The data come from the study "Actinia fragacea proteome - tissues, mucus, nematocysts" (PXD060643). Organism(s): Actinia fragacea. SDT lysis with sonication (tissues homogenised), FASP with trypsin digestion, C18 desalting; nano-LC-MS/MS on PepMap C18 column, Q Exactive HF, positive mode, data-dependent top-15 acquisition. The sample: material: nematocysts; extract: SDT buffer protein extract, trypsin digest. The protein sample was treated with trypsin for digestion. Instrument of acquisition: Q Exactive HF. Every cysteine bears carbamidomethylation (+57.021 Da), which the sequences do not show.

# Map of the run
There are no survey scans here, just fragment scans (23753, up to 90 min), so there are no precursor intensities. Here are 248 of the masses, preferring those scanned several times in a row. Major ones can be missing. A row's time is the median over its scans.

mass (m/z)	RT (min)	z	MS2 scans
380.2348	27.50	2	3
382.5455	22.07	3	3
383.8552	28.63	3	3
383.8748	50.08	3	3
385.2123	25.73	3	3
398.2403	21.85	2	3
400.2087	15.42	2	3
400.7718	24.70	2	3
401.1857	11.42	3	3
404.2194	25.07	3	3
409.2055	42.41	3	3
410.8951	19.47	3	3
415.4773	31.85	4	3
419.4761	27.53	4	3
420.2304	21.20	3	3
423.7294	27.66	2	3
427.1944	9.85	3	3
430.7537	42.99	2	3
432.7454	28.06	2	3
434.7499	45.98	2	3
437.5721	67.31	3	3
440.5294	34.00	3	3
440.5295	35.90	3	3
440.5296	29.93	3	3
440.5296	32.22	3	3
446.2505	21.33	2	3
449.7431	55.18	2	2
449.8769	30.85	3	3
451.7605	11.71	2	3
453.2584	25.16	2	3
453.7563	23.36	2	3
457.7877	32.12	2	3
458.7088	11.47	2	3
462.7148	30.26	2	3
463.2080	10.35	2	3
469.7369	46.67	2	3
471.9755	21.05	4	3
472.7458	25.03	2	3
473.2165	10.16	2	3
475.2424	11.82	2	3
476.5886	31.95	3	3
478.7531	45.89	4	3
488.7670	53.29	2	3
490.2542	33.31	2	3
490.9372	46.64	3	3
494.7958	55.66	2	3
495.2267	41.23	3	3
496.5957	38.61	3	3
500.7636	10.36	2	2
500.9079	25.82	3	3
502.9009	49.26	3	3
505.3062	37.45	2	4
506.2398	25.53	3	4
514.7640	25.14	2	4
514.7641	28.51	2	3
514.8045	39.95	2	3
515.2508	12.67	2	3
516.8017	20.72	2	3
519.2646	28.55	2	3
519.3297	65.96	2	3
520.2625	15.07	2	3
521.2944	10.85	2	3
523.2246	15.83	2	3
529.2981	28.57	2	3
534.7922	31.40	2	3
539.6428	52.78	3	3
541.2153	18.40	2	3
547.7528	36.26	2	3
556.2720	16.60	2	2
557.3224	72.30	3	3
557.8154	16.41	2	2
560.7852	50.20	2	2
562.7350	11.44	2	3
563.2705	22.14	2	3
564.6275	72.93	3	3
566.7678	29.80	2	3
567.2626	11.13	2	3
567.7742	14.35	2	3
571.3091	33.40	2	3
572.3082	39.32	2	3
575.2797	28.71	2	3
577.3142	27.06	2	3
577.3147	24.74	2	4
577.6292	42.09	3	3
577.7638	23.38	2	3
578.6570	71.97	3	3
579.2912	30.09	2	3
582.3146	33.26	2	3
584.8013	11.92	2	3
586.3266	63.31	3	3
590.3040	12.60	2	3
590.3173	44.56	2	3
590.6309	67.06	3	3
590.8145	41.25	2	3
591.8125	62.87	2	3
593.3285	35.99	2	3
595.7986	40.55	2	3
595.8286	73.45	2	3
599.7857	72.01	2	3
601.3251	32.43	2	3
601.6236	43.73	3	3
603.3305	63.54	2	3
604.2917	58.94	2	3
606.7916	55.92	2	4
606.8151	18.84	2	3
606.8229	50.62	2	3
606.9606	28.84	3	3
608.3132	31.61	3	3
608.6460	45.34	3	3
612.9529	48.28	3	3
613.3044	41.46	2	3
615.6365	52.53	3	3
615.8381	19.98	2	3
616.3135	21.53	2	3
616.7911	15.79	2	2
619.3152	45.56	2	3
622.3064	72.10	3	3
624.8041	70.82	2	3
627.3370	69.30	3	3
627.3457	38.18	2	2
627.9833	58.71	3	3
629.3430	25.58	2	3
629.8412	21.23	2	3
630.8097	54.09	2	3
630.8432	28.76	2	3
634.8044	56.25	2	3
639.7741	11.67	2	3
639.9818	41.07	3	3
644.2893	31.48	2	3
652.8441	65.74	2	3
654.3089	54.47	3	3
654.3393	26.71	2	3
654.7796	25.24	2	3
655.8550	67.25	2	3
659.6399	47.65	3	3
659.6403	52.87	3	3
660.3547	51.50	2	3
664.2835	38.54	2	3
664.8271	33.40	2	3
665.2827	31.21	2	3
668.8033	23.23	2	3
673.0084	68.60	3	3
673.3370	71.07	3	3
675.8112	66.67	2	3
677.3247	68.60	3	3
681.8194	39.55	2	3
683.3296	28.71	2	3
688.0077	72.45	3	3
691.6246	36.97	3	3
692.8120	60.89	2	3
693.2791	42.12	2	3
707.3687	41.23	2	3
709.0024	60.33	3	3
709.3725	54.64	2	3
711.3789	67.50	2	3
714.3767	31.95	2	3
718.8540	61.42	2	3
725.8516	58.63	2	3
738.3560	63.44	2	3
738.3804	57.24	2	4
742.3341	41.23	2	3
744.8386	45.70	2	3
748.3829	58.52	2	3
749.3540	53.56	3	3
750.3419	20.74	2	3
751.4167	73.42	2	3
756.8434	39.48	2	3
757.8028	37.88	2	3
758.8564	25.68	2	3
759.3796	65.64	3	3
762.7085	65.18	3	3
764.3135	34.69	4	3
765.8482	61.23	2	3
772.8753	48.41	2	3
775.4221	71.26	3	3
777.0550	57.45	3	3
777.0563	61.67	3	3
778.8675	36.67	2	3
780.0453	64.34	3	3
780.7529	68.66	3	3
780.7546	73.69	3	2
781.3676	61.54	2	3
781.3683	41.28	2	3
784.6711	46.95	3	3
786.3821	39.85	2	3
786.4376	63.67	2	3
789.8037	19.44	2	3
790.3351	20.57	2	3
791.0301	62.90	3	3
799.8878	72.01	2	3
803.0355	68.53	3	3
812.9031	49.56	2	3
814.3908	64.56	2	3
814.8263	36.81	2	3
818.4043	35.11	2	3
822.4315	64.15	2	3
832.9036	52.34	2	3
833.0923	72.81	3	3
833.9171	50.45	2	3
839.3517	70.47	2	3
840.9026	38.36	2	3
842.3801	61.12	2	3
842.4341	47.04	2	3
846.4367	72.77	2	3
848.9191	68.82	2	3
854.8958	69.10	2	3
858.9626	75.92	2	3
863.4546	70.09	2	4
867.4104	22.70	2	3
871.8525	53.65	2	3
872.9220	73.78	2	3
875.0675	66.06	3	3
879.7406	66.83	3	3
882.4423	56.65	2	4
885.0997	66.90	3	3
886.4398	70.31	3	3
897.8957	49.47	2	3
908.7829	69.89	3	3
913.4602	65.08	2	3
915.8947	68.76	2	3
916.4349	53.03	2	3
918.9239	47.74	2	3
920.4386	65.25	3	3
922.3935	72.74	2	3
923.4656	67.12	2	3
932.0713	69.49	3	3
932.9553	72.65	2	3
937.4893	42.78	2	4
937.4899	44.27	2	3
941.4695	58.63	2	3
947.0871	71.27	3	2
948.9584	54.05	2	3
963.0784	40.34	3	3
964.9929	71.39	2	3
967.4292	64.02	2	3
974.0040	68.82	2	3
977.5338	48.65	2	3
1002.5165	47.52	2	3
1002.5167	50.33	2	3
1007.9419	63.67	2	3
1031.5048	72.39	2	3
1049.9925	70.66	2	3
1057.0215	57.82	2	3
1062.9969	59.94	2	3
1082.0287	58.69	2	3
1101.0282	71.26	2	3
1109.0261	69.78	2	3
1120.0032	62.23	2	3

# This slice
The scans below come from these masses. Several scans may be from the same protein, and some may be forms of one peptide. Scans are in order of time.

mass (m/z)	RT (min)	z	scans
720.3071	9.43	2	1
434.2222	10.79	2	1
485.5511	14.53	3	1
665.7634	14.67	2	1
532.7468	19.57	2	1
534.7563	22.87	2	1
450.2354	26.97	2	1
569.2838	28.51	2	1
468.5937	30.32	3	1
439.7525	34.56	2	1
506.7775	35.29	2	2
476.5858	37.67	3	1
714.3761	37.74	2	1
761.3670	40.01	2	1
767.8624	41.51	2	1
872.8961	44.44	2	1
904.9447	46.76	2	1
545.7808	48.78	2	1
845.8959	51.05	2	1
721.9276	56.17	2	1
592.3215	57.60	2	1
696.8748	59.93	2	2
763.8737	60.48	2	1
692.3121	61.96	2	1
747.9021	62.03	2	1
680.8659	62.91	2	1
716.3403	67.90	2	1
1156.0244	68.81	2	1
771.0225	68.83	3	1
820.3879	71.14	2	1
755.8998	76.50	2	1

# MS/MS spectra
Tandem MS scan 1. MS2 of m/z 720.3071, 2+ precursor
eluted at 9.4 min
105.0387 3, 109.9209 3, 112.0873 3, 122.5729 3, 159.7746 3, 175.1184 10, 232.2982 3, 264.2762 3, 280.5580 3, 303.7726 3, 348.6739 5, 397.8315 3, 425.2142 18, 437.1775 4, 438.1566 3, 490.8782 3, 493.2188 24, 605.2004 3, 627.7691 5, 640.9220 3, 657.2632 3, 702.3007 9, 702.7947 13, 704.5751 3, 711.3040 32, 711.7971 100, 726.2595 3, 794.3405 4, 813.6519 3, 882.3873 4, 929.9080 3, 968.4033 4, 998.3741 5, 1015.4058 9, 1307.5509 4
Marked peaks: no assignments
Leading candidate: unknown

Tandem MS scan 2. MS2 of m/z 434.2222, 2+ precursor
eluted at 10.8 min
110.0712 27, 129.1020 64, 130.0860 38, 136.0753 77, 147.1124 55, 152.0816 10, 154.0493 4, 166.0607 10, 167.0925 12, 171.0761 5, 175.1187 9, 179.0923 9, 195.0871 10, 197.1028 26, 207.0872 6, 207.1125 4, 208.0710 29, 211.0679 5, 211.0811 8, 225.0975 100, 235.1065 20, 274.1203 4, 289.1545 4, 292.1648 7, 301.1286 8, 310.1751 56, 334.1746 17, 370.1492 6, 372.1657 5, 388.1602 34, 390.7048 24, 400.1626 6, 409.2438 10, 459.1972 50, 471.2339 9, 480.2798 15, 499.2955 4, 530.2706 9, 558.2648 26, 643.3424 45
Marked peaks:
mz,ion
225.0975,b2+
136.0753,Imm-Y
129.1020,y1-H2O+
310.1751,y2+
147.1124,y1+
459.1972,b4+
643.3424,y5+
130.0860,y1-NH3+
388.1602,b3+
110.0712,Imm-H
558.2648,b5+
197.1028,a2+
390.7048,y6++
235.1065,int. YA
334.1746,int. YAV
480.2798,y4+
409.2438,y3+
471.2339,int. HYAV
530.2706,a5+
301.1286,int. HY
292.1648,y2-H2O+
370.1492,b3-H2O+
207.0872,b2-H2O+
372.1657,int. HYA
207.1125,int. YA-CO
Leading candidate: SHYAVYK 0.99
Protein: Neutral and basic amino acid transport protein rBAT-like (LOC116304662, A0A6P8ITS1, Actinia tenebrosa)

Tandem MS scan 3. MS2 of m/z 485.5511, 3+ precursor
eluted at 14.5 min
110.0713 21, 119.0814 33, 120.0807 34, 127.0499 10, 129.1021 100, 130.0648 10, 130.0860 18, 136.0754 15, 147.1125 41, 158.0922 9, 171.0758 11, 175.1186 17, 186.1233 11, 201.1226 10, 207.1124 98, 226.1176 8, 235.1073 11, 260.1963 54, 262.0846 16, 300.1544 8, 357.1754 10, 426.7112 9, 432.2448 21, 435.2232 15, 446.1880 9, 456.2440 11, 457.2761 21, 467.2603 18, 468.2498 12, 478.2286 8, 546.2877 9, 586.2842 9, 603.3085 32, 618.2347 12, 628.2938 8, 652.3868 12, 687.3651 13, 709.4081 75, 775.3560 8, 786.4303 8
Marked peaks:
mz,ion
129.1021,y1-H2O+
207.1124,a2+
260.1963,y2+
147.1125,y1+
120.0807,Imm-F
603.3085,y6+
432.2448,y4+
130.0860,y1-NH3+
235.1073,b2+
546.2877,y5+
586.2842,y6-NH3+
446.1880,int. KDSD
478.2286,b4+
775.3560,y8+
Leading candidate: SFKDSDGDGNGDLK 0.99
Protein: Neutral and basic amino acid transport protein rBAT-like (LOC116304662, A0A6P8ITS1, Actinia tenebrosa)

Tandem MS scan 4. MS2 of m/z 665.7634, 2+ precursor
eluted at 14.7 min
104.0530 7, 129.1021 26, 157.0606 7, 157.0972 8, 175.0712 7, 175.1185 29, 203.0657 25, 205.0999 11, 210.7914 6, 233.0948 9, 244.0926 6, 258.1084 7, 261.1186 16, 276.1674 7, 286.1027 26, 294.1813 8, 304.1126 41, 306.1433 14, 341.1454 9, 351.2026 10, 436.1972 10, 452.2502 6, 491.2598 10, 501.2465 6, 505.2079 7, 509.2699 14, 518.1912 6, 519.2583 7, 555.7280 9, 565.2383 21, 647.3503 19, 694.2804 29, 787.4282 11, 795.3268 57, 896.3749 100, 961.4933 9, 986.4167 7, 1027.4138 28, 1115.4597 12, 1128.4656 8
Marked peaks:
mz,ion
896.3749,y7+
795.3268,y6+
304.1126,b3+
694.2804,y5+
175.1185,y1+
1027.4138,y8+
286.1027,b3-H2O+
203.0657,b2+
565.2383,y4+
205.0999,int. TM-CO
436.1972,y3+
233.0948,int. TM
555.7280,y9-H2O++
1128.4656,y9+
175.0712,a2+
505.2079,y8-H2O++
276.1674,y2+
104.0530,Imm-M
518.1912,b5-H2O+
Leading candidate: SDTMTTEECTR 0.99
Protein: Septin (LOC116306963, A0A6P8IZJ3, Actinia tenebrosa)

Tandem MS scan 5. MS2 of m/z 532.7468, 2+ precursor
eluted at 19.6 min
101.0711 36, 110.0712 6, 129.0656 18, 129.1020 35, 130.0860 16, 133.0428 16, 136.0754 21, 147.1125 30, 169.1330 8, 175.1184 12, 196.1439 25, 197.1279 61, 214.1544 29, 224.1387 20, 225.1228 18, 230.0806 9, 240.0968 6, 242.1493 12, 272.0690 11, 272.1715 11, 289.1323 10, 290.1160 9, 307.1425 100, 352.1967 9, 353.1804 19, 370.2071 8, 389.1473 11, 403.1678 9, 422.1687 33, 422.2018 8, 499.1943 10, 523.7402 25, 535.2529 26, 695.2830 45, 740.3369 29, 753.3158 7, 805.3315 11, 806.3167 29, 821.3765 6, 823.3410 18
Marked peaks:
mz,ion
307.1425,y2+
695.2830,y5+
101.0711,a1+
129.1020,y1-H2O+
422.1687,y3+
147.1125,y1+
214.1544,a2+
740.3369,b6-H2O+
806.3167,y6-NH3+
535.2529,y4+
523.7402,prec-H2O++
224.1387,b2-H2O+
353.1804,b3-NH3+
225.1228,b2-NH3+
823.3410,y6+
133.0428,Imm-C(cam)
130.0860,y1-NH3+
242.1493,b2+
805.3315,y6-H2O+
389.1473,int. CLD
289.1323,y2-H2O+
290.1160,y2-NH3+
403.1678,y6-H2O++
352.1967,b3-H2O+
370.2071,b3+
Leading candidate: QLQCLDCK 0.99
Protein: Methionine--tRNA ligase, cytoplasmic (LOC116307821, A0A6P8J327, Actinia tenebrosa)

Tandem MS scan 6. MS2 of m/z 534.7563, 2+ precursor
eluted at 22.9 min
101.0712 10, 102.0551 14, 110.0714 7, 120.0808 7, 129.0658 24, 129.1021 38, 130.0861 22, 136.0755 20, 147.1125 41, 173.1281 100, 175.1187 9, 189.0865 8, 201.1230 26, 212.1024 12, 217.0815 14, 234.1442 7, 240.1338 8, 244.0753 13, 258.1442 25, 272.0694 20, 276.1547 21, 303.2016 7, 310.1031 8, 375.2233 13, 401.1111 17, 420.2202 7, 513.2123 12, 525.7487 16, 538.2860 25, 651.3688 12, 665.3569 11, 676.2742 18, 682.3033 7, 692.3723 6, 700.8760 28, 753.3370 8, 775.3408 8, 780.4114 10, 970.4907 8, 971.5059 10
Marked peaks:
mz,ion
147.1125,y1+
129.1021,y1-H2O+
258.1442,y2-H2O+
538.2860,y4+
130.0861,y1-NH3+
276.1547,y2+
272.0694,b2-NH3+
136.0755,Imm-Y
676.2742,b5-H2O+
401.1111,b3-NH3+
525.7487,prec-H2O++
102.0551,Imm-E
375.2233,y3+
651.3688,y5+
513.2123,b4-H2O+
780.4114,y6+
101.0712,a1+
775.3408,b6-H2O+
Leading candidate: QCEIYVEK 0.99
Protein: cAMP-dependent protein kinase type I-alpha regulatory subunit-like (LOC116297258, A0A6P8I9I1, Actinia tenebrosa)

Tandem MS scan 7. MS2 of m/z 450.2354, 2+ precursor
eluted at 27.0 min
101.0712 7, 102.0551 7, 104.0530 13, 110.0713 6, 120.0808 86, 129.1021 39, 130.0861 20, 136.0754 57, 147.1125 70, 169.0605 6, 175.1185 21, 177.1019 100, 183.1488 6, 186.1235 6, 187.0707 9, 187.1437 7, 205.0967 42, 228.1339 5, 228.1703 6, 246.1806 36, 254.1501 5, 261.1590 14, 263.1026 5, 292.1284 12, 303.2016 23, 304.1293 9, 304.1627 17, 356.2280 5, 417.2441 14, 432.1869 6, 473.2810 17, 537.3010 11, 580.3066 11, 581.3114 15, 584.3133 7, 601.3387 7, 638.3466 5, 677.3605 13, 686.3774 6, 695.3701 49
Marked peaks:
mz,ion
177.1019,a2+
120.0808,Imm-F
147.1125,y1+
136.0754,Imm-Y
695.3701,y6+
205.0967,b2+
129.1021,y1-H2O+
246.1806,y2+
130.0861,y1-NH3+
677.3605,y6-H2O+
292.1284,int. YQ
537.3010,y4+
101.0712,Imm-Q
228.1703,y2-H2O+
638.3466,y5+
228.1339,int. QV
356.2280,y3-H2O+
Leading candidate: GFGTYQVK 0.99
Protein: Uncharacterized protein LOC116300112 (LOC116300112, A0A6P8IEU1, Actinia tenebrosa)

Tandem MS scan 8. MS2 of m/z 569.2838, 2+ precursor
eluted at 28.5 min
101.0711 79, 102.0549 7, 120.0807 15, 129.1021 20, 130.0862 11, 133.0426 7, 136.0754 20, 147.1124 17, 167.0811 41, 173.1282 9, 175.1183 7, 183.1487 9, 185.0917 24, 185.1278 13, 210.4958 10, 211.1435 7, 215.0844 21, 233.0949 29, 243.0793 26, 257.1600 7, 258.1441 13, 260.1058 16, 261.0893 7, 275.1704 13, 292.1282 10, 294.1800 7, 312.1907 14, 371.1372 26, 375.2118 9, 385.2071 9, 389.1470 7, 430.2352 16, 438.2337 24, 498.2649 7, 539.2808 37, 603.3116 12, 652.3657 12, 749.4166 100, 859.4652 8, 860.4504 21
Marked peaks:
mz,ion
749.4166,y6+
101.0711,Imm-Q
539.2808,y4+
233.0949,a2+
371.1372,b3-H2O+
243.0793,b2-H2O+
438.2337,y3+
860.4504,y7-NH3+
136.0754,Imm-Y
129.1021,y1-H2O+
147.1124,y1+
260.1058,int. MQ
430.2352,y7-H2O++
312.1907,int. PLT
258.1441,y2-NH3+
275.1704,y2+
652.3657,y5+
603.3116,int. PLTYQ
130.0862,y1-NH3+
292.1282,int. YQ
375.2118,y6++
183.1487,int. PL-CO
859.4652,y7-H2O+
257.1600,y2-H2O+
261.0893,b2+
294.1800,int. PLT-H2O
211.1435,int. PL
389.1470,b3+
102.0549,a1+
Leading candidate: EMQPLTYQK 0.99
Protein: Enoyl-CoA hydratase, mitochondrial (LOC116298439, A0A6P8IBE5, Actinia tenebrosa)

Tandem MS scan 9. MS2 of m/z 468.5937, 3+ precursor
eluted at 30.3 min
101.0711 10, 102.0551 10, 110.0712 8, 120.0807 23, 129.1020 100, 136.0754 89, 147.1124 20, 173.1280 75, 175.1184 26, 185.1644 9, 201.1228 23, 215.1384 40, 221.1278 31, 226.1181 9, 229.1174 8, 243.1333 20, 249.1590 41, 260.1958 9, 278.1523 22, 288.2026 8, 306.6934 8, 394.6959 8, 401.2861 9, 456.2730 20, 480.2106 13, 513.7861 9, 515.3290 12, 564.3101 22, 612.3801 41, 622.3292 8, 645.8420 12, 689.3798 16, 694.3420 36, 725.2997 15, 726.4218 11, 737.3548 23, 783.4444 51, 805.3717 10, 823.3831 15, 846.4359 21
Marked peaks:
mz,ion
136.0754,Imm-Y
783.4444,y7+
612.3801,y5+
249.1590,a2+
175.1184,y1+
564.3101,y10++
456.2730,y8++
515.3290,y4+
645.8420,y11++
726.4218,y6+
401.2861,y3+
513.7861,y9++
288.2026,y2+
306.6934,y5++
Leading candidate: LYTDKGNPNLLR 0.99
Protein: Methionine--tRNA ligase, cytoplasmic (LOC116307821, A0A6P8J327, Actinia tenebrosa)

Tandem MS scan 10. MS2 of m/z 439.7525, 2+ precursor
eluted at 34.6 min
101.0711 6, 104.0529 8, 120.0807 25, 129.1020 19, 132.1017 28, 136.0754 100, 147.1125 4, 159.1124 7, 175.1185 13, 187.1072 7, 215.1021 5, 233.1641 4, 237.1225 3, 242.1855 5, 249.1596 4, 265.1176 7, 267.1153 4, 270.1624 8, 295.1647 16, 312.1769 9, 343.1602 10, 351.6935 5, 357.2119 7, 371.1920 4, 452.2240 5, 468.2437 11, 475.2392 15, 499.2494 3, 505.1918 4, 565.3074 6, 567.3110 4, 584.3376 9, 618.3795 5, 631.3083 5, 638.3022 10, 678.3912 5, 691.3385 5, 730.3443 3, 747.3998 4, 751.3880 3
Marked peaks:
mz,ion
136.0754,Imm-Y
132.1017,y1+
295.1647,y2+
343.1602,int. DVQ
584.3376,b5+
187.1072,int. DV-CO
357.2119,b3+
101.0711,Imm-Q
215.1021,int. DV
242.1855,b2+
747.3998,b6+
567.3110,b5-NH3+
Leading candidate: LKDVQYI 0.95
Protein: Neutral and basic amino acid transport protein rBAT-like (LOC116304662, A0A6P8ITS1, Actinia tenebrosa)

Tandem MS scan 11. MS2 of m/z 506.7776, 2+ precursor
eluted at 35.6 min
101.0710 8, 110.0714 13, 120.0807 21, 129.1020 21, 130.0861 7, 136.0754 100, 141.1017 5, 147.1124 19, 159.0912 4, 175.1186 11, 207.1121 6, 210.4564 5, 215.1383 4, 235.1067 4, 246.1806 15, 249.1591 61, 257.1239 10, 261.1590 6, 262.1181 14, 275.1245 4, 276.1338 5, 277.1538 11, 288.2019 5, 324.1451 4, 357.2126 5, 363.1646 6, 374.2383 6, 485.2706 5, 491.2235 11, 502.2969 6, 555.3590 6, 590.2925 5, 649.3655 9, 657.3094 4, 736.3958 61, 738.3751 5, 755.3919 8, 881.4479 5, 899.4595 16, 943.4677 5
Marked peaks:
mz,ion
136.0754,Imm-Y
736.3958,y6+
249.1591,a2+
120.0807,Imm-F
129.1020,y1-H2O+
147.1124,y1+
899.4595,y7+
246.1806,y2+
491.2235,int. SFQQ
277.1538,b2+
257.1239,int. QQ
649.3655,y5+
101.0710,Imm-Q
130.0861,y1-NH3+
502.2969,y4+
363.1646,int. SFQ
374.2383,y3+
207.1121,int. SF-CO
276.1338,int. FQ
357.2126,y3-NH3+
485.2706,y4-NH3+
881.4479,y7-H2O+
235.1067,int. SF
Leading candidate: LYSFQQVK 0.99
Protein: Long-chain-fatty-acid--CoA ligase (LOC116286490, A0A6P8H8X4, Actinia tenebrosa)

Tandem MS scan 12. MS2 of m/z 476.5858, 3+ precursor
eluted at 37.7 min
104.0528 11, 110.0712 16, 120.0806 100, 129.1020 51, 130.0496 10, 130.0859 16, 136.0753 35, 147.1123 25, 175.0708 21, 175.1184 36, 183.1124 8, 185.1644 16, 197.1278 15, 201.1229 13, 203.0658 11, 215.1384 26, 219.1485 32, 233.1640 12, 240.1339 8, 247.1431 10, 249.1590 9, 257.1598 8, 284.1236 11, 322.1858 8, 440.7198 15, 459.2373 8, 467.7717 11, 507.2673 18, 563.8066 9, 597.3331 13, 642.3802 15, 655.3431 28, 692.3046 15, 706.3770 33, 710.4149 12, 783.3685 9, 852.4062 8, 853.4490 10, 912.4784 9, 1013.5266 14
Marked peaks:
mz,ion
120.0806,Imm-F
129.1020,y1-H2O+
136.0753,Imm-Y
655.3431,y5+
215.1384,int. IT
147.1123,y1+
175.0708,a2+
507.2673,y8++
130.0859,y1-NH3+
197.1278,int. IT-H2O
1013.5266,y8+
284.1236,b3-H2O+
203.0658,b2+
912.4784,y7+
563.8066,y9++
Leading candidate: DSVITEKPTYFK 0.99
Protein: Anoctamin (LOC116301915, A0A6P8IJN5, Actinia tenebrosa)

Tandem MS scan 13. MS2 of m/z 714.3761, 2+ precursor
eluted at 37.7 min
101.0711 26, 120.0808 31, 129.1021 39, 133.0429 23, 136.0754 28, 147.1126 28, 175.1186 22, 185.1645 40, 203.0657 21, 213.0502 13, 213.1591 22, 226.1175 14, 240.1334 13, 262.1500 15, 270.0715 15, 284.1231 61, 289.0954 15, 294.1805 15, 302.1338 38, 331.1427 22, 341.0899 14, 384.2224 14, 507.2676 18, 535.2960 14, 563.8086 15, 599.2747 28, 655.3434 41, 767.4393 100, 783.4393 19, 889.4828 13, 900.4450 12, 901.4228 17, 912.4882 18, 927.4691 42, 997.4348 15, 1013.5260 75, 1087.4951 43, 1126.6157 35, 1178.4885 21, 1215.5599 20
Same neutral mass as scan 12, at another charge and at about the same time. Shared peaks include that scan's b2+, y1+, y5+, y7+, y8+, y8++ and y9++.
Marked peaks:
mz,ion
1013.5260,y8+
284.1231,b3-H2O+
655.3434,y5+
185.1645,int. VI-CO
129.1021,y1-H2O+
302.1338,b3+
1126.6157,y9+
120.0808,Imm-F
136.0754,Imm-Y
147.1126,y1+
213.1591,int. VI
203.0657,b2+
783.4393,y6+
507.2676,y8++
912.4882,y7+
563.8086,y9++
294.1805,y2+
Leading candidate: DSVITEKPTYFK 0.99
Protein: Anoctamin (LOC116301915, A0A6P8IJN5, Actinia tenebrosa)

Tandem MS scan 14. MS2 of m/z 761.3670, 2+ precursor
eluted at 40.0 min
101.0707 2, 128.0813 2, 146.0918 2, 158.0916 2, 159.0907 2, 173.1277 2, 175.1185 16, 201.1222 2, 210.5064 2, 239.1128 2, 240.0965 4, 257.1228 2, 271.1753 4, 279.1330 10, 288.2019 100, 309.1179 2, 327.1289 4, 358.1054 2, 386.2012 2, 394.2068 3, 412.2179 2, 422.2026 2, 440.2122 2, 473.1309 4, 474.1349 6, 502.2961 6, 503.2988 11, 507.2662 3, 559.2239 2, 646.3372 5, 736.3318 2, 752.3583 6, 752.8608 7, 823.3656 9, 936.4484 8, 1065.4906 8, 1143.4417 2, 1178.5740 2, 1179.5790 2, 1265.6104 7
Marked peaks:
mz,ion
175.1185,y1+
823.3656,y7+
936.4484,y8+
1065.4906,y9+
1265.6104,y11+
752.8608,prec-H2O++ iso1
752.3583,prec-H2O++
327.1289,b3-NH3+
240.0965,b2-NH3+
507.2662,y4+
158.0916,y1-NH3+
239.1128,b2-H2O+
736.3318,y6+
440.2122,b4-NH3+
101.0707,a1+
1179.5790,y10+ iso1
1178.5740,y10+
257.1228,b2+
Leading candidate: QQSIELSNDNFAR 0.99
Protein: Long-chain-fatty-acid--CoA ligase (LOC116286490, A0A6P8H8X4, Actinia tenebrosa)

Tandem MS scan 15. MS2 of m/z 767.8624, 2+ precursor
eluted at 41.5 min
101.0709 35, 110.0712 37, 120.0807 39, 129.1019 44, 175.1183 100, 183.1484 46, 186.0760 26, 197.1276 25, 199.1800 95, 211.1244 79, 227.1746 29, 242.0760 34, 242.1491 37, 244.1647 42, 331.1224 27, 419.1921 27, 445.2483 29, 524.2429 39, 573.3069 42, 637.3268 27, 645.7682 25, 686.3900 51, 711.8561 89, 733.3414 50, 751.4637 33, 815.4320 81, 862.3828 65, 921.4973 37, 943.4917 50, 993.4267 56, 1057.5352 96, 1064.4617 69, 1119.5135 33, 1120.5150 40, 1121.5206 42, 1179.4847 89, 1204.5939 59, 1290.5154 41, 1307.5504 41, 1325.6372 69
Marked peaks:
mz,ion
175.1183,y1+
1057.5352,y9+
815.4320,y7+
1204.5939,y10+
686.3900,y6+
943.4917,y8+
573.3069,y5+
120.0807,Imm-F
101.0709,Imm-Q
242.0760,b3-H2O+
445.2483,y4+
331.1224,b4+
Leading candidate: DGSAFNQELQAAQR 0.99
Protein: Serine/arginine repetitive matrix protein 2-like isoform X1 (LOC116295916, A0A6P8HTK8, Actinia tenebrosa)

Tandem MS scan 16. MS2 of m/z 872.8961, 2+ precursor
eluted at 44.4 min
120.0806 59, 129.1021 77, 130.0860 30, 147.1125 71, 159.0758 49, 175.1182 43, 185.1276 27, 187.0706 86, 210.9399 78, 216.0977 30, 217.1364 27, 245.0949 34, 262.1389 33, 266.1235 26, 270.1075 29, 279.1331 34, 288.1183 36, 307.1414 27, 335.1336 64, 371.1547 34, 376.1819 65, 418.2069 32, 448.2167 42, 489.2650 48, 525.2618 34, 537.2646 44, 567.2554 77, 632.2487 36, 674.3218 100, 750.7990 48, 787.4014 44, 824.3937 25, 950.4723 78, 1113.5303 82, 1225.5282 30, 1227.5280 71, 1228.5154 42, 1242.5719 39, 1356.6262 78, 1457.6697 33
Marked peaks:
mz,ion
674.3218,y5+
187.0706,b2+
1113.5303,y8+
950.4723,y7+
1356.6262,y10+
129.1021,y1-H2O+
147.1125,y1+
120.0806,Imm-F
159.0758,a2+
537.2646,y4+
787.4014,y6+
1242.5719,y9+
288.1183,b3+
632.2487,b6+
371.1547,b4-H2O+
1457.6697,y11+
262.1389,y2+
216.0977,int. TN
130.0860,y1-NH3+
270.1075,b3-H2O+
266.1235,int. HQ
Leading candidate: DATTNEYYLHQFDK 0.99
Protein: Neutral and basic amino acid transport protein rBAT-like (LOC116304662, A0A6P8ITS1, Actinia tenebrosa)

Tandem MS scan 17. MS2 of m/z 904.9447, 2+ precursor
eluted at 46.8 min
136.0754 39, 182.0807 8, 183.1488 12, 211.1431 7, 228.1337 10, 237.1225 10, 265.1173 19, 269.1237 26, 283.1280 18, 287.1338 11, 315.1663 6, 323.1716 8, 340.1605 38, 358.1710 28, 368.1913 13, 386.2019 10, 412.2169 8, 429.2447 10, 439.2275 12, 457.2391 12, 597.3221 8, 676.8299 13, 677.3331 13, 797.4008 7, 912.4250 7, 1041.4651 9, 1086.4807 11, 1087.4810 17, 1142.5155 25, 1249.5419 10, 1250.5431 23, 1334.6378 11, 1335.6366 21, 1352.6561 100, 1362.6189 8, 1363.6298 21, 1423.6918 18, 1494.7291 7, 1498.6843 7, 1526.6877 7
Marked peaks:
mz,ion
1352.6561,y12+
136.0754,Imm-Y
1142.5155,y10+
1335.6366,y12-NH3+
1423.6918,y13+
677.3331,y12++ iso1
676.8299,y12++
368.1913,b5-H2O+
439.2275,b6-H2O+
457.2391,b6+
183.1488,int. PI-CO
1334.6378,y12-H2O+
429.2447,a6+
386.2019,b5+
228.1337,b3+
1041.4651,y9+
597.3221,y5+
1494.7291,y14+
912.4250,y8+
211.1431,int. PI
797.4008,y7+
315.1663,b4+
Leading candidate: GAVSAAPITEDEATSYVK 0.90
Protein: cAMP-dependent protein kinase type I-alpha regulatory subunit-like (LOC116297258, A0A6P8I9I1, Actinia tenebrosa)

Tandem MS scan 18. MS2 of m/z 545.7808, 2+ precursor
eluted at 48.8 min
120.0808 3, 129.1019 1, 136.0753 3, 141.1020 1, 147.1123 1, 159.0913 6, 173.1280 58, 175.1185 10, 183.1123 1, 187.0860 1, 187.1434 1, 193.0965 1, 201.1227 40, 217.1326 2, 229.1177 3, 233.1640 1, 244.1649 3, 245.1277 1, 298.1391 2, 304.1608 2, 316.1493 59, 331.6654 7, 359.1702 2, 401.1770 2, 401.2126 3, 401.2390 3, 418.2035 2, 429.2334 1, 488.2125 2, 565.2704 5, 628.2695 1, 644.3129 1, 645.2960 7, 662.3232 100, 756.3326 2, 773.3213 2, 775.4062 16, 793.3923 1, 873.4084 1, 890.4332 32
Marked peaks:
mz,ion
662.3232,y5+
316.1493,b3+
173.1280,a2+
201.1227,b2+
890.4332,y7+
775.4062,y6+
175.1185,y1+
645.2960,y5-NH3+
331.6654,y5++
565.2704,y4+
120.0808,Imm-F
229.1177,int. LD
401.2390,a4+
359.1702,int. PFN
401.1770,y3-NH3+
418.2035,y3+
488.2125,int. PFNE
217.1326,int. PF-CO
304.1608,y2+
298.1391,b3-H2O+
245.1277,int. PF
873.4084,y7-NH3+
644.3129,y5-H2O+
183.1123,b2-H2O+
429.2334,b4+
Leading candidate: SLDIPFNER 0.99
Protein: Uncharacterized protein LOC116305623 (LOC116305623, A0A6P8IVU9, Actinia tenebrosa)

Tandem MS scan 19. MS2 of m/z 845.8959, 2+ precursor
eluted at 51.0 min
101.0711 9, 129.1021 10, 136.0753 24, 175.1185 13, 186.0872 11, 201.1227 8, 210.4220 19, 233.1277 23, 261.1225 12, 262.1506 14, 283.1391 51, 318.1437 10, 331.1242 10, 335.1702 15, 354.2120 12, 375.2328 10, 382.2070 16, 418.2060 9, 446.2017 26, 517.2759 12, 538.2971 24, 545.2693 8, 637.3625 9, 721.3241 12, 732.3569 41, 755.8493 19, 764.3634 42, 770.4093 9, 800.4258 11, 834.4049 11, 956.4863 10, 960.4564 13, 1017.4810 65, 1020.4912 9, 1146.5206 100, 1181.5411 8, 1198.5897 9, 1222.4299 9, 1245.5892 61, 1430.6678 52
Marked peaks:
mz,ion
1146.5206,y9+
1017.4810,y8+
1245.5892,y10+
1430.6678,y12+
283.1391,int. PGQ
764.3634,y13++
446.2017,b4+
538.2971,y4+
136.0753,Imm-Y
233.1277,a2+
755.8493,y13-NH3++
382.2070,int. PGQV
262.1506,y2+
960.4564,y7+
175.1185,y1+
517.2759,a5+
261.1225,b2+
800.4258,y6+
186.0872,int. GQ
318.1437,b3+
375.2328,y3+
637.3625,y5+
101.0711,Imm-Q
418.2060,a4+
201.1227,int. LS
545.2693,b5+
Leading candidate: YPGQVEGCYVYLSR 0.75

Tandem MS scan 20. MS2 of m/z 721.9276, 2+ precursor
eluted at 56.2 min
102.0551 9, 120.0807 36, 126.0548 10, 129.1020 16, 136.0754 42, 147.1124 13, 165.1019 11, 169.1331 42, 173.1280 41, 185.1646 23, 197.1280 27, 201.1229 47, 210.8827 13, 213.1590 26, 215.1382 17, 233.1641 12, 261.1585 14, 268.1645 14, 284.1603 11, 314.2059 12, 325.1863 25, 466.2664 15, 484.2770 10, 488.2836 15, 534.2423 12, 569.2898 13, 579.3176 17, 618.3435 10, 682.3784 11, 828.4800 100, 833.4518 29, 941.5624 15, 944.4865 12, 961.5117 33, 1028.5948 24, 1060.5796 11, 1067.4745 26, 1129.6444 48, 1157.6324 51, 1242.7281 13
Marked peaks:
mz,ion
828.4800,y7+
1129.6444,y10+
201.1229,b2+
173.1280,a2+
1028.5948,y9+
129.1020,y1-H2O+
941.5624,y8+
569.2898,int. PIDDK
1242.7281,y11+
147.1124,y1+
314.2059,b3+
682.3784,int. PIDDKL
484.2770,b5-H2O+
618.3435,y5+
Leading candidate: SLITSLPIDDKLK 0.99
Protein: Uncharacterized protein LOC116305623 (LOC116305623, A0A6P8IVU9, Actinia tenebrosa)

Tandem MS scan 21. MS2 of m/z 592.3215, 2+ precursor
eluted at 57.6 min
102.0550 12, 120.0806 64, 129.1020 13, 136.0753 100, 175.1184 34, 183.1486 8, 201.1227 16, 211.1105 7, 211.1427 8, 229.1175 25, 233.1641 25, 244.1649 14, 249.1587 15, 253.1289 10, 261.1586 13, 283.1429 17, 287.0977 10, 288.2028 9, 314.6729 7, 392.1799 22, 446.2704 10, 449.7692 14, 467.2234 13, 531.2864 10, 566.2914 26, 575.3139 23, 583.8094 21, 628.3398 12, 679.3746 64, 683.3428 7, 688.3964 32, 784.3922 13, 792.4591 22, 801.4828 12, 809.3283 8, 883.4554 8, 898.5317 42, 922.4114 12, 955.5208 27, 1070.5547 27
Marked peaks:
mz,ion
136.0753,Imm-Y
679.3746,y5+
175.1184,y1+
955.5208,y7+
1070.5547,y8+
566.2914,y4+
229.1175,b2+
392.1799,b3+
792.4591,y6+
583.8094,prec-NH3++
201.1227,a2+
467.2234,y3+
102.0550,Imm-E
Leading candidate: IDYILVYER 0.99
Protein: Anoctamin (LOC116301915, A0A6P8IJN5, Actinia tenebrosa)

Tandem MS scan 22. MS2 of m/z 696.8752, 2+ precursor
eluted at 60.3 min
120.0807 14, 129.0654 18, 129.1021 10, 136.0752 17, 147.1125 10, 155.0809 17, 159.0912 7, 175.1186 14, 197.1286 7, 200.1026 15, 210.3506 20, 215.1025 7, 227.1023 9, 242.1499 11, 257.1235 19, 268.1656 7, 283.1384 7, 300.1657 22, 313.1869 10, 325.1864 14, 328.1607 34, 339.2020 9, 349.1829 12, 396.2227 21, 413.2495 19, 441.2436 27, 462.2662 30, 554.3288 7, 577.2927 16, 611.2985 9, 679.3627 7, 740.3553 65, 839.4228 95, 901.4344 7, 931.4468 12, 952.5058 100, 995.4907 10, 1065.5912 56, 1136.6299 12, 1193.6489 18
Marked peaks:
mz,ion
952.5058,y8+
839.4228,y7+
740.3553,y6+
1065.5912,y9+
328.1607,b5+
462.2662,y4+
441.2436,b6+
300.1657,a5+
257.1235,b4+
413.2495,a6+
129.0654,b2+
1193.6489,y11+
136.0752,Imm-Y
577.2927,y5+
200.1026,b3+
175.1186,y1+
1136.6299,y10+
349.1829,y3+
242.1499,int. GAL
313.1869,int. AGAL
554.3288,b7+
Leading candidate: GAAGALLVYDISSR 0.99
Protein: small monomeric GTPase (LOC116294517, A0A6P8HZA6, Actinia tenebrosa)

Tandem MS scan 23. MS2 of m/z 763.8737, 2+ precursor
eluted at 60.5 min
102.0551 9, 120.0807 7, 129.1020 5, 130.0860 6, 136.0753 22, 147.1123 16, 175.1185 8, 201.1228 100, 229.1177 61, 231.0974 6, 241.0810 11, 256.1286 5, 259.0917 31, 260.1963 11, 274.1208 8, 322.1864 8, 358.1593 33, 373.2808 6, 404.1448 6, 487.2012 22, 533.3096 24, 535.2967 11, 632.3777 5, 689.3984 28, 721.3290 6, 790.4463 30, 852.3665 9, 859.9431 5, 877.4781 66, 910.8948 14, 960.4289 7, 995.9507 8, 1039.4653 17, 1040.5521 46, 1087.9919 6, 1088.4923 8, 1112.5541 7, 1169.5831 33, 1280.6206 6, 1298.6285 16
Marked peaks:
mz,ion
201.1228,a2+
877.4781,y8+
229.1177,b2+
1169.5831,y10+
358.1593,b3+
259.0917,int. EE
790.4463,y7+
689.3984,y6+
533.3096,y4+
487.2012,b4+
136.0753,Imm-Y
147.1123,y1+
1298.6285,y11+
241.0810,int. EE-H2O
260.1963,y2+
102.0551,Imm-E
274.1208,int. CL
373.2808,y3+
231.0974,int. EE-CO
1280.6206,y11-H2O+
130.0860,y1-NH3+
129.1020,y1-H2O+
632.3777,y5+
Leading candidate: DLEEYSTGVCLIK 0.99
Protein: Uncharacterized protein LOC116305623 (LOC116305623, A0A6P8IVU9, Actinia tenebrosa)

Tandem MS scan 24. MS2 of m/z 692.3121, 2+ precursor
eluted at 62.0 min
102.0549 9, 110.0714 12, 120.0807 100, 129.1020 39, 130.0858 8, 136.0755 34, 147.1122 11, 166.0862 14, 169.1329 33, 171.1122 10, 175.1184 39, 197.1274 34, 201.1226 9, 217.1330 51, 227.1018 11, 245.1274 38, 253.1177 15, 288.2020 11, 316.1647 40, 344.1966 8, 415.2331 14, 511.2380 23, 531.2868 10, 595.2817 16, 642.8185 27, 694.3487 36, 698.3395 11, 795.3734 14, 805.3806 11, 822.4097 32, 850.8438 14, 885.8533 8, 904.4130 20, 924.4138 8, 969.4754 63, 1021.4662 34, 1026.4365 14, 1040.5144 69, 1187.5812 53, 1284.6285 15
Marked peaks: no assignments
Leading candidate: no peptide assigned
Part of the spectrum fits: VPFAFQYQLDR (2+, m/z 692.36): y1+ 175.1184, b2+ 197.1274, b3+ 344.1966, b4+ 415.2331, y4+ 531.2868, y5+ 694.3487, y6+ 822.4097, y7+ 969.4754, y8+ 1040.5144, y9+ 1187.5812, y10+ 1284.6285

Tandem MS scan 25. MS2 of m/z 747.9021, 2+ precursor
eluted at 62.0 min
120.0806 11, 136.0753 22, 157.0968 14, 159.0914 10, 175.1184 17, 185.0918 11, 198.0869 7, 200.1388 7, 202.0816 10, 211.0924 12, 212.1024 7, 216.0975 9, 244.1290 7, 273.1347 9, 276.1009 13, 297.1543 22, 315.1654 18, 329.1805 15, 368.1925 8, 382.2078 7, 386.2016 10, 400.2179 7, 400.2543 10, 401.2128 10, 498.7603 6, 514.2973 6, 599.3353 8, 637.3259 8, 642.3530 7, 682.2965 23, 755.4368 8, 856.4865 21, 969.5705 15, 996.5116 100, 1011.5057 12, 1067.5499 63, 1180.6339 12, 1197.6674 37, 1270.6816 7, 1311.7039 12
Marked peaks:
mz,ion
996.5116,y8+
1067.5499,y9+
136.0753,Imm-Y
297.1543,b4-H2O+
315.1654,b4+
175.1184,y1+
329.1805,int. GSAI
157.0968,b2+
1180.6339,y10+
120.0806,Imm-F
216.0975,int. GSA
637.3259,y5+
198.0869,int. GSA-H2O
244.1290,b3+
498.7603,y8++
Leading candidate: VGSAIAPYVVFSER 0.99
Protein: Organic cation transporter protein-like (LOC116304897, A0A6P8IU25, Actinia tenebrosa)

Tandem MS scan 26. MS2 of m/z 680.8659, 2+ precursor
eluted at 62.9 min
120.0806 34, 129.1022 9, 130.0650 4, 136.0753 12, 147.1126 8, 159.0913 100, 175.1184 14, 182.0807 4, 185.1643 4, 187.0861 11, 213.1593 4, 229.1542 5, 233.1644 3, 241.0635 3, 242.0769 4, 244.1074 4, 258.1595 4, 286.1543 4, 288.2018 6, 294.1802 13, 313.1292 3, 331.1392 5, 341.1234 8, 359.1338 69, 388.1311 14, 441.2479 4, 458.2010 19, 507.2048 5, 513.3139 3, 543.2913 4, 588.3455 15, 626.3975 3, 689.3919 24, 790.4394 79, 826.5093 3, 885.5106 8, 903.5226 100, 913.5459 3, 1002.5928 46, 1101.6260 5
Marked peaks:
mz,ion
903.5226,y8+
159.0913,Imm-W
790.4394,y7+
359.1338,b3+
1002.5928,y9+
689.3919,y6+
458.2010,b4+
588.3455,y5+
175.1184,y1+
341.1234,b3-H2O+
885.5106,y8-H2O+
288.2018,y2+
331.1392,a3+
244.1074,int. GW
258.1595,int. WV-CO
185.1643,int. VL-CO
213.1593,int. VL
286.1543,int. WV
Leading candidate: DGWVLTTSNVIR 0.99
Protein: Uncharacterized protein LOC116305623 (LOC116305623, A0A6P8IVU9, Actinia tenebrosa)

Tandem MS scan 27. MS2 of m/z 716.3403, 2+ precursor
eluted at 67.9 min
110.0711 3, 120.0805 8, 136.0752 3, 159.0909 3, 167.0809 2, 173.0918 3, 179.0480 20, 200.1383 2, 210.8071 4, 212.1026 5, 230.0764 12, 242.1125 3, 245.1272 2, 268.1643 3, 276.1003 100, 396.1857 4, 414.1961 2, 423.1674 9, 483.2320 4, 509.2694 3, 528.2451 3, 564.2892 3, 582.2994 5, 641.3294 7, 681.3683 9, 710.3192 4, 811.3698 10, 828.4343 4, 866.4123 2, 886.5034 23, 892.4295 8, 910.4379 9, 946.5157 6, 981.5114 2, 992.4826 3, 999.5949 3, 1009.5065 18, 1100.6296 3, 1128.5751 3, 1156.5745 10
Marked peaks:
mz,ion
276.1003,y2+
179.0480,y1+
1009.5065,b9+
230.0764,b2+
811.3698,b7+
1156.5745,b10+
423.1674,y3+
681.3683,int. PFHTVV
910.4379,b8+
120.0805,Imm-F
892.4295,b8-H2O+
582.2994,int. PFHTV
710.3192,b6+
483.2320,int. PFHT
992.4826,b9-NH3+
1128.5751,a10+
110.0711,Imm-H
981.5114,a9+
245.1272,int. PF
Leading candidate: DNVPFHTVVFPC 0.99
Protein: Methionine--tRNA ligase, cytoplasmic (LOC116307821, A0A6P8J327, Actinia tenebrosa)

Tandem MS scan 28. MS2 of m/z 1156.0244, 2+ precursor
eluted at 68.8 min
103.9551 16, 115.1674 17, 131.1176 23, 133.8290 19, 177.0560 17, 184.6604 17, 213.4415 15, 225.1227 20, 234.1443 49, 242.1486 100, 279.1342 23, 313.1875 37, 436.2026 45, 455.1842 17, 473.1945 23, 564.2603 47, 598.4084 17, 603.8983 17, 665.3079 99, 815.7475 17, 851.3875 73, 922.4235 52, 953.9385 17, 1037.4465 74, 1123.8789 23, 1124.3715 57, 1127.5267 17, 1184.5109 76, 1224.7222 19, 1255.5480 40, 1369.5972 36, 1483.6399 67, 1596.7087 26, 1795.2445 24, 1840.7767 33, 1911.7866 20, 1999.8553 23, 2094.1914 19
Marked peaks:
mz,ion
242.1486,b2+
665.3079,y6+
1184.5109,y10+
1037.4465,y9+
851.3875,y7+
1483.6399,y13+
922.4235,y8+
234.1443,y2+
564.2603,y5+
436.2026,y4+
1255.5480,y11+
313.1875,b3+
1369.5972,y12+
1840.7767,y16+
1596.7087,y14+
225.1227,b2-NH3+
1127.5267,b11+
Leading candidate: IQASADEINNAFDAWTQSDSK 0.99
Protein: Methionine--tRNA ligase, cytoplasmic (LOC116307821, A0A6P8J327, Actinia tenebrosa)

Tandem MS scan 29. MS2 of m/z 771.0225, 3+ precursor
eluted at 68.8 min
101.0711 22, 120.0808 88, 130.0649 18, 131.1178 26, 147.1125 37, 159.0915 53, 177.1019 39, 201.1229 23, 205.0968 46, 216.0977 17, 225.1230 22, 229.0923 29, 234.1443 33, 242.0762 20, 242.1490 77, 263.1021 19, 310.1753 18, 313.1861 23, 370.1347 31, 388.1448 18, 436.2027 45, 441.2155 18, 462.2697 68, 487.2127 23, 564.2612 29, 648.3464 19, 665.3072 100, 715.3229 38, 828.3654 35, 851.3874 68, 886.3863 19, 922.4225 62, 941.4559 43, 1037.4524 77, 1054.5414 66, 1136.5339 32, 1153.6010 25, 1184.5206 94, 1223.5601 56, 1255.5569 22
The same neutral mass as scan 28, in a different charge state and at about the same time. The peaks in common include scan 28's y4+, y5+, y6+, y7+, y8+, y9+, y10+ and y11+.
Marked peaks:
mz,ion
665.3072,y6+
1184.5206,y10+
120.0808,Imm-F
242.1490,b2+
1037.4524,y9+
851.3874,y7+
922.4225,y8+
159.0915,Imm-W
436.2027,y4+
715.3229,b7+
147.1125,y1+
234.1443,y2+
229.0923,int. NN
564.2612,y5+
313.1861,b3+
101.0711,Imm-Q
225.1230,b2-NH3+
1255.5569,y11+
263.1021,int. FD
216.0977,int. QS
Leading candidate: IQASADEINNAFDAWTQSDSK 0.99
Protein: Methionine--tRNA ligase, cytoplasmic (LOC116307821, A0A6P8J327, Actinia tenebrosa)
Probably co-isolated: GFLSGDTSQWPAFK (2+, m/z 770.87): b2+ 205.0968, y4+ 462.2697, y5+ 648.3464, y10+ 1136.5339, y11+ 1223.5601

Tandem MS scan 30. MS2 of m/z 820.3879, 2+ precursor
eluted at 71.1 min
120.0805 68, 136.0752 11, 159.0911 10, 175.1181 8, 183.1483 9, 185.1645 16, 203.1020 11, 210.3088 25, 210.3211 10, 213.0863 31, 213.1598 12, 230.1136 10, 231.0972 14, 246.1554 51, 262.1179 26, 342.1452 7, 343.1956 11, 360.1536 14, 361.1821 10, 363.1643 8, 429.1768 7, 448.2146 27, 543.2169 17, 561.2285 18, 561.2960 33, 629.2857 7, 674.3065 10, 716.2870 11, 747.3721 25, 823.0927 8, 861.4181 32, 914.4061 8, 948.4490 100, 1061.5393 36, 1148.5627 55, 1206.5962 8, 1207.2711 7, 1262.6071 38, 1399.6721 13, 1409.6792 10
Marked peaks:
mz,ion
948.4490,y8+
120.0805,Imm-F
1148.5627,y10+
246.1554,y2+
1262.6071,y11+
1061.5393,y9+
561.2960,y5+
861.4181,y7+
213.0863,b2-H2O+
448.2146,y4+
262.1179,int. FN
747.3721,y6+
561.2285,b5-H2O+
360.1536,b3-H2O+
231.0972,b2+
203.1020,a2+
1409.6792,y12+
159.0911,Imm-W
674.3065,b6-H2O+
361.1821,y3+
175.1181,y1+
363.1643,int. TFN
Leading candidate: ETFNSLSNWLSDAR 0.99
Protein: small monomeric GTPase (LOC116294517, A0A6P8HZA6, Actinia tenebrosa)

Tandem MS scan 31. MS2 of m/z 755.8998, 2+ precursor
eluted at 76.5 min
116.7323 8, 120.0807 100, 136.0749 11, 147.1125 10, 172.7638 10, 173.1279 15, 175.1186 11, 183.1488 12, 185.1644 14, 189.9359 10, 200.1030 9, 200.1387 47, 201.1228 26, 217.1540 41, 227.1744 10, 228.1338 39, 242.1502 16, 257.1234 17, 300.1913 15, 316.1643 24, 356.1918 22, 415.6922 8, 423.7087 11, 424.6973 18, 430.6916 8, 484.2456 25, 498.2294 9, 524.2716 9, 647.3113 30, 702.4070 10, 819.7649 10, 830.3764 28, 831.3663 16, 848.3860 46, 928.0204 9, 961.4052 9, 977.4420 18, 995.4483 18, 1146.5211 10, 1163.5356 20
Marked peaks:
mz,ion
120.0807,Imm-F
200.1387,a2+
848.3860,b7+
217.1540,y2+
228.1338,b2+
647.3113,b5+
830.3764,b7-H2O+
201.1228,int. SL
484.2456,b4+
356.1918,b3+
1163.5356,b10-H2O+
977.4420,b8-H2O+
995.4483,b8+
257.1234,int. QQ
831.3663,b7-NH3+
242.1502,int. IQ
173.1279,int. SL-CO
300.1913,int. VSL
136.0749,Imm-Y
Leading candidate: NIQQYNSFVSLVV 0.99
Protein: cAMP-dependent protein kinase type I-alpha regulatory subunit-like (LOC116297258, A0A6P8I9I1, Actinia tenebrosa)

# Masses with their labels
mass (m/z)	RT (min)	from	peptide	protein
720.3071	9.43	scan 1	not assigned	-
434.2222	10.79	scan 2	SHYAVYK	Neutral and basic amino acid transport protein rBAT-like (A0A6P8ITS1)
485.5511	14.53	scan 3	SFKDSDGDGNGDLK	Neutral and basic amino acid transport protein rBAT-like (A0A6P8ITS1)
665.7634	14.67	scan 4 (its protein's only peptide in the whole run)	SDTMTTEECTR	Septin (A0A6P8IZJ3) (rests on one peptide)
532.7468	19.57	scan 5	QLQCLDCK	Methionine--tRNA ligase, cytoplasmic (A0A6P8J327)
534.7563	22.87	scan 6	QCEIYVEK	cAMP-dependent protein kinase type I-alpha regulatory subunit-like (A0A6P8I9I1)
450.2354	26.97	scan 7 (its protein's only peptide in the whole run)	GFGTYQVK	Uncharacterized protein LOC116300112 (A0A6P8IEU1) (rests on one peptide)
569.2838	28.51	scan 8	EMQPLTYQK	Enoyl-CoA hydratase, mitochondrial (A0A6P8IBE5)
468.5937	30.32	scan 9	LYTDKGNPNLLR	Methionine--tRNA ligase, cytoplasmic (A0A6P8J327)
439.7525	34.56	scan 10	LKDVQYI	Neutral and basic amino acid transport protein rBAT-like (A0A6P8ITS1)
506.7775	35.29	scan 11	LYSFQQVK	Long-chain-fatty-acid--CoA ligase (A0A6P8H8X4)
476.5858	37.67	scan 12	DSVITEKPTYFK	Anoctamin (A0A6P8IJN5)
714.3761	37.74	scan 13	DSVITEKPTYFK	Anoctamin (A0A6P8IJN5)
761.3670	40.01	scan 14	QQSIELSNDNFAR	Long-chain-fatty-acid--CoA ligase (A0A6P8H8X4)
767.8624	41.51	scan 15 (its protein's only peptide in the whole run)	DGSAFNQELQAAQR	Serine/arginine repetitive matrix protein 2-like isoform X1 (A0A6P8HTK8) (rests on one peptide)
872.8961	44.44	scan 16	DATTNEYYLHQFDK	Neutral and basic amino acid transport protein rBAT-like (A0A6P8ITS1)
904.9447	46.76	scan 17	GAVSAAPITEDEATSYVK	cAMP-dependent protein kinase type I-alpha regulatory subunit-like (A0A6P8I9I1)
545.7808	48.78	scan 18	SLDIPFNER	Uncharacterized protein LOC116305623 (A0A6P8IVU9)
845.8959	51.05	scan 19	YPGQVEGCYVYLSR (uncertain)	-
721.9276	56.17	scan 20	SLITSLPIDDKLK	Uncharacterized protein LOC116305623 (A0A6P8IVU9)
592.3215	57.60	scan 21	IDYILVYER	Anoctamin (A0A6P8IJN5)
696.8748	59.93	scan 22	GAAGALLVYDISSR	small monomeric GTPase (A0A6P8HZA6)
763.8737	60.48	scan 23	DLEEYSTGVCLIK	Uncharacterized protein LOC116305623 (A0A6P8IVU9)
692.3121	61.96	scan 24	not assigned	-
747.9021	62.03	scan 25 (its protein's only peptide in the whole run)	VGSAIAPYVVFSER	Organic cation transporter protein-like (A0A6P8IU25) (rests on one peptide)
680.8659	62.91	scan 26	DGWVLTTSNVIR	Uncharacterized protein LOC116305623 (A0A6P8IVU9)
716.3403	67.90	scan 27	DNVPFHTVVFPC	Methionine--tRNA ligase, cytoplasmic (A0A6P8J327)
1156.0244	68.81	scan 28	IQASADEINNAFDAWTQSDSK	Methionine--tRNA ligase, cytoplasmic (A0A6P8J327)
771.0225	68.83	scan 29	IQASADEINNAFDAWTQSDSK	Methionine--tRNA ligase, cytoplasmic (A0A6P8J327)
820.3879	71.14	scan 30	ETFNSLSNWLSDAR	small monomeric GTPase (A0A6P8HZA6)
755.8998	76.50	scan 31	NIQQYNSFVSLVV	cAMP-dependent protein kinase type I-alpha regulatory subunit-like (A0A6P8I9I1)

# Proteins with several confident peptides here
- Scans 2, 3, 10 and 16: 4 peptides of Neutral and basic amino acid transport protein rBAT-like (LOC116304662, A0A6P8ITS1, Actinia tenebrosa). These scans cover residues 94-107, 213-226, 468-474 and 562-568 of its 568 residues.
- Scans 5, 9, 27, 28 and 29: 4 peptides of Methionine--tRNA ligase, cytoplasmic (LOC116307821, A0A6P8J327, Actinia tenebrosa). These scans cover residues 39-50, 273-293, 433-440 and 602-613 of its 890 residues.
- Scans 6, 17 and 31: 3 peptides of cAMP-dependent protein kinase type I-alpha regulatory subunit-like (LOC116297258, A0A6P8I9I1, Actinia tenebrosa). These scans cover residues 16-23, 95-112 and 366-378 of its 378 residues.
- Scans 11 and 14: 2 peptides of Long-chain-fatty-acid--CoA ligase (LOC116286490, A0A6P8H8X4, Actinia tenebrosa). These scans cover residues 47-59 and 636-643 of its 687 residues.
- Scans 12, 13 and 21: 2 peptides of Anoctamin (LOC116301915, A0A6P8IJN5, Actinia tenebrosa). These scans cover residues 46-54 and 271-282 of its 978 residues.
- Scans 18, 20, 23 and 26: 4 peptides of Uncharacterized protein LOC116305623 (LOC116305623, A0A6P8IVU9, Actinia tenebrosa). These scans cover residues 34-46, 61-73, 93-104 and 324-332 of its 357 residues.
- Scans 22 and 30: 2 peptides of small monomeric GTPase (LOC116294517, A0A6P8HZA6, Actinia tenebrosa). These scans cover residues 80-107 of its 217 residues.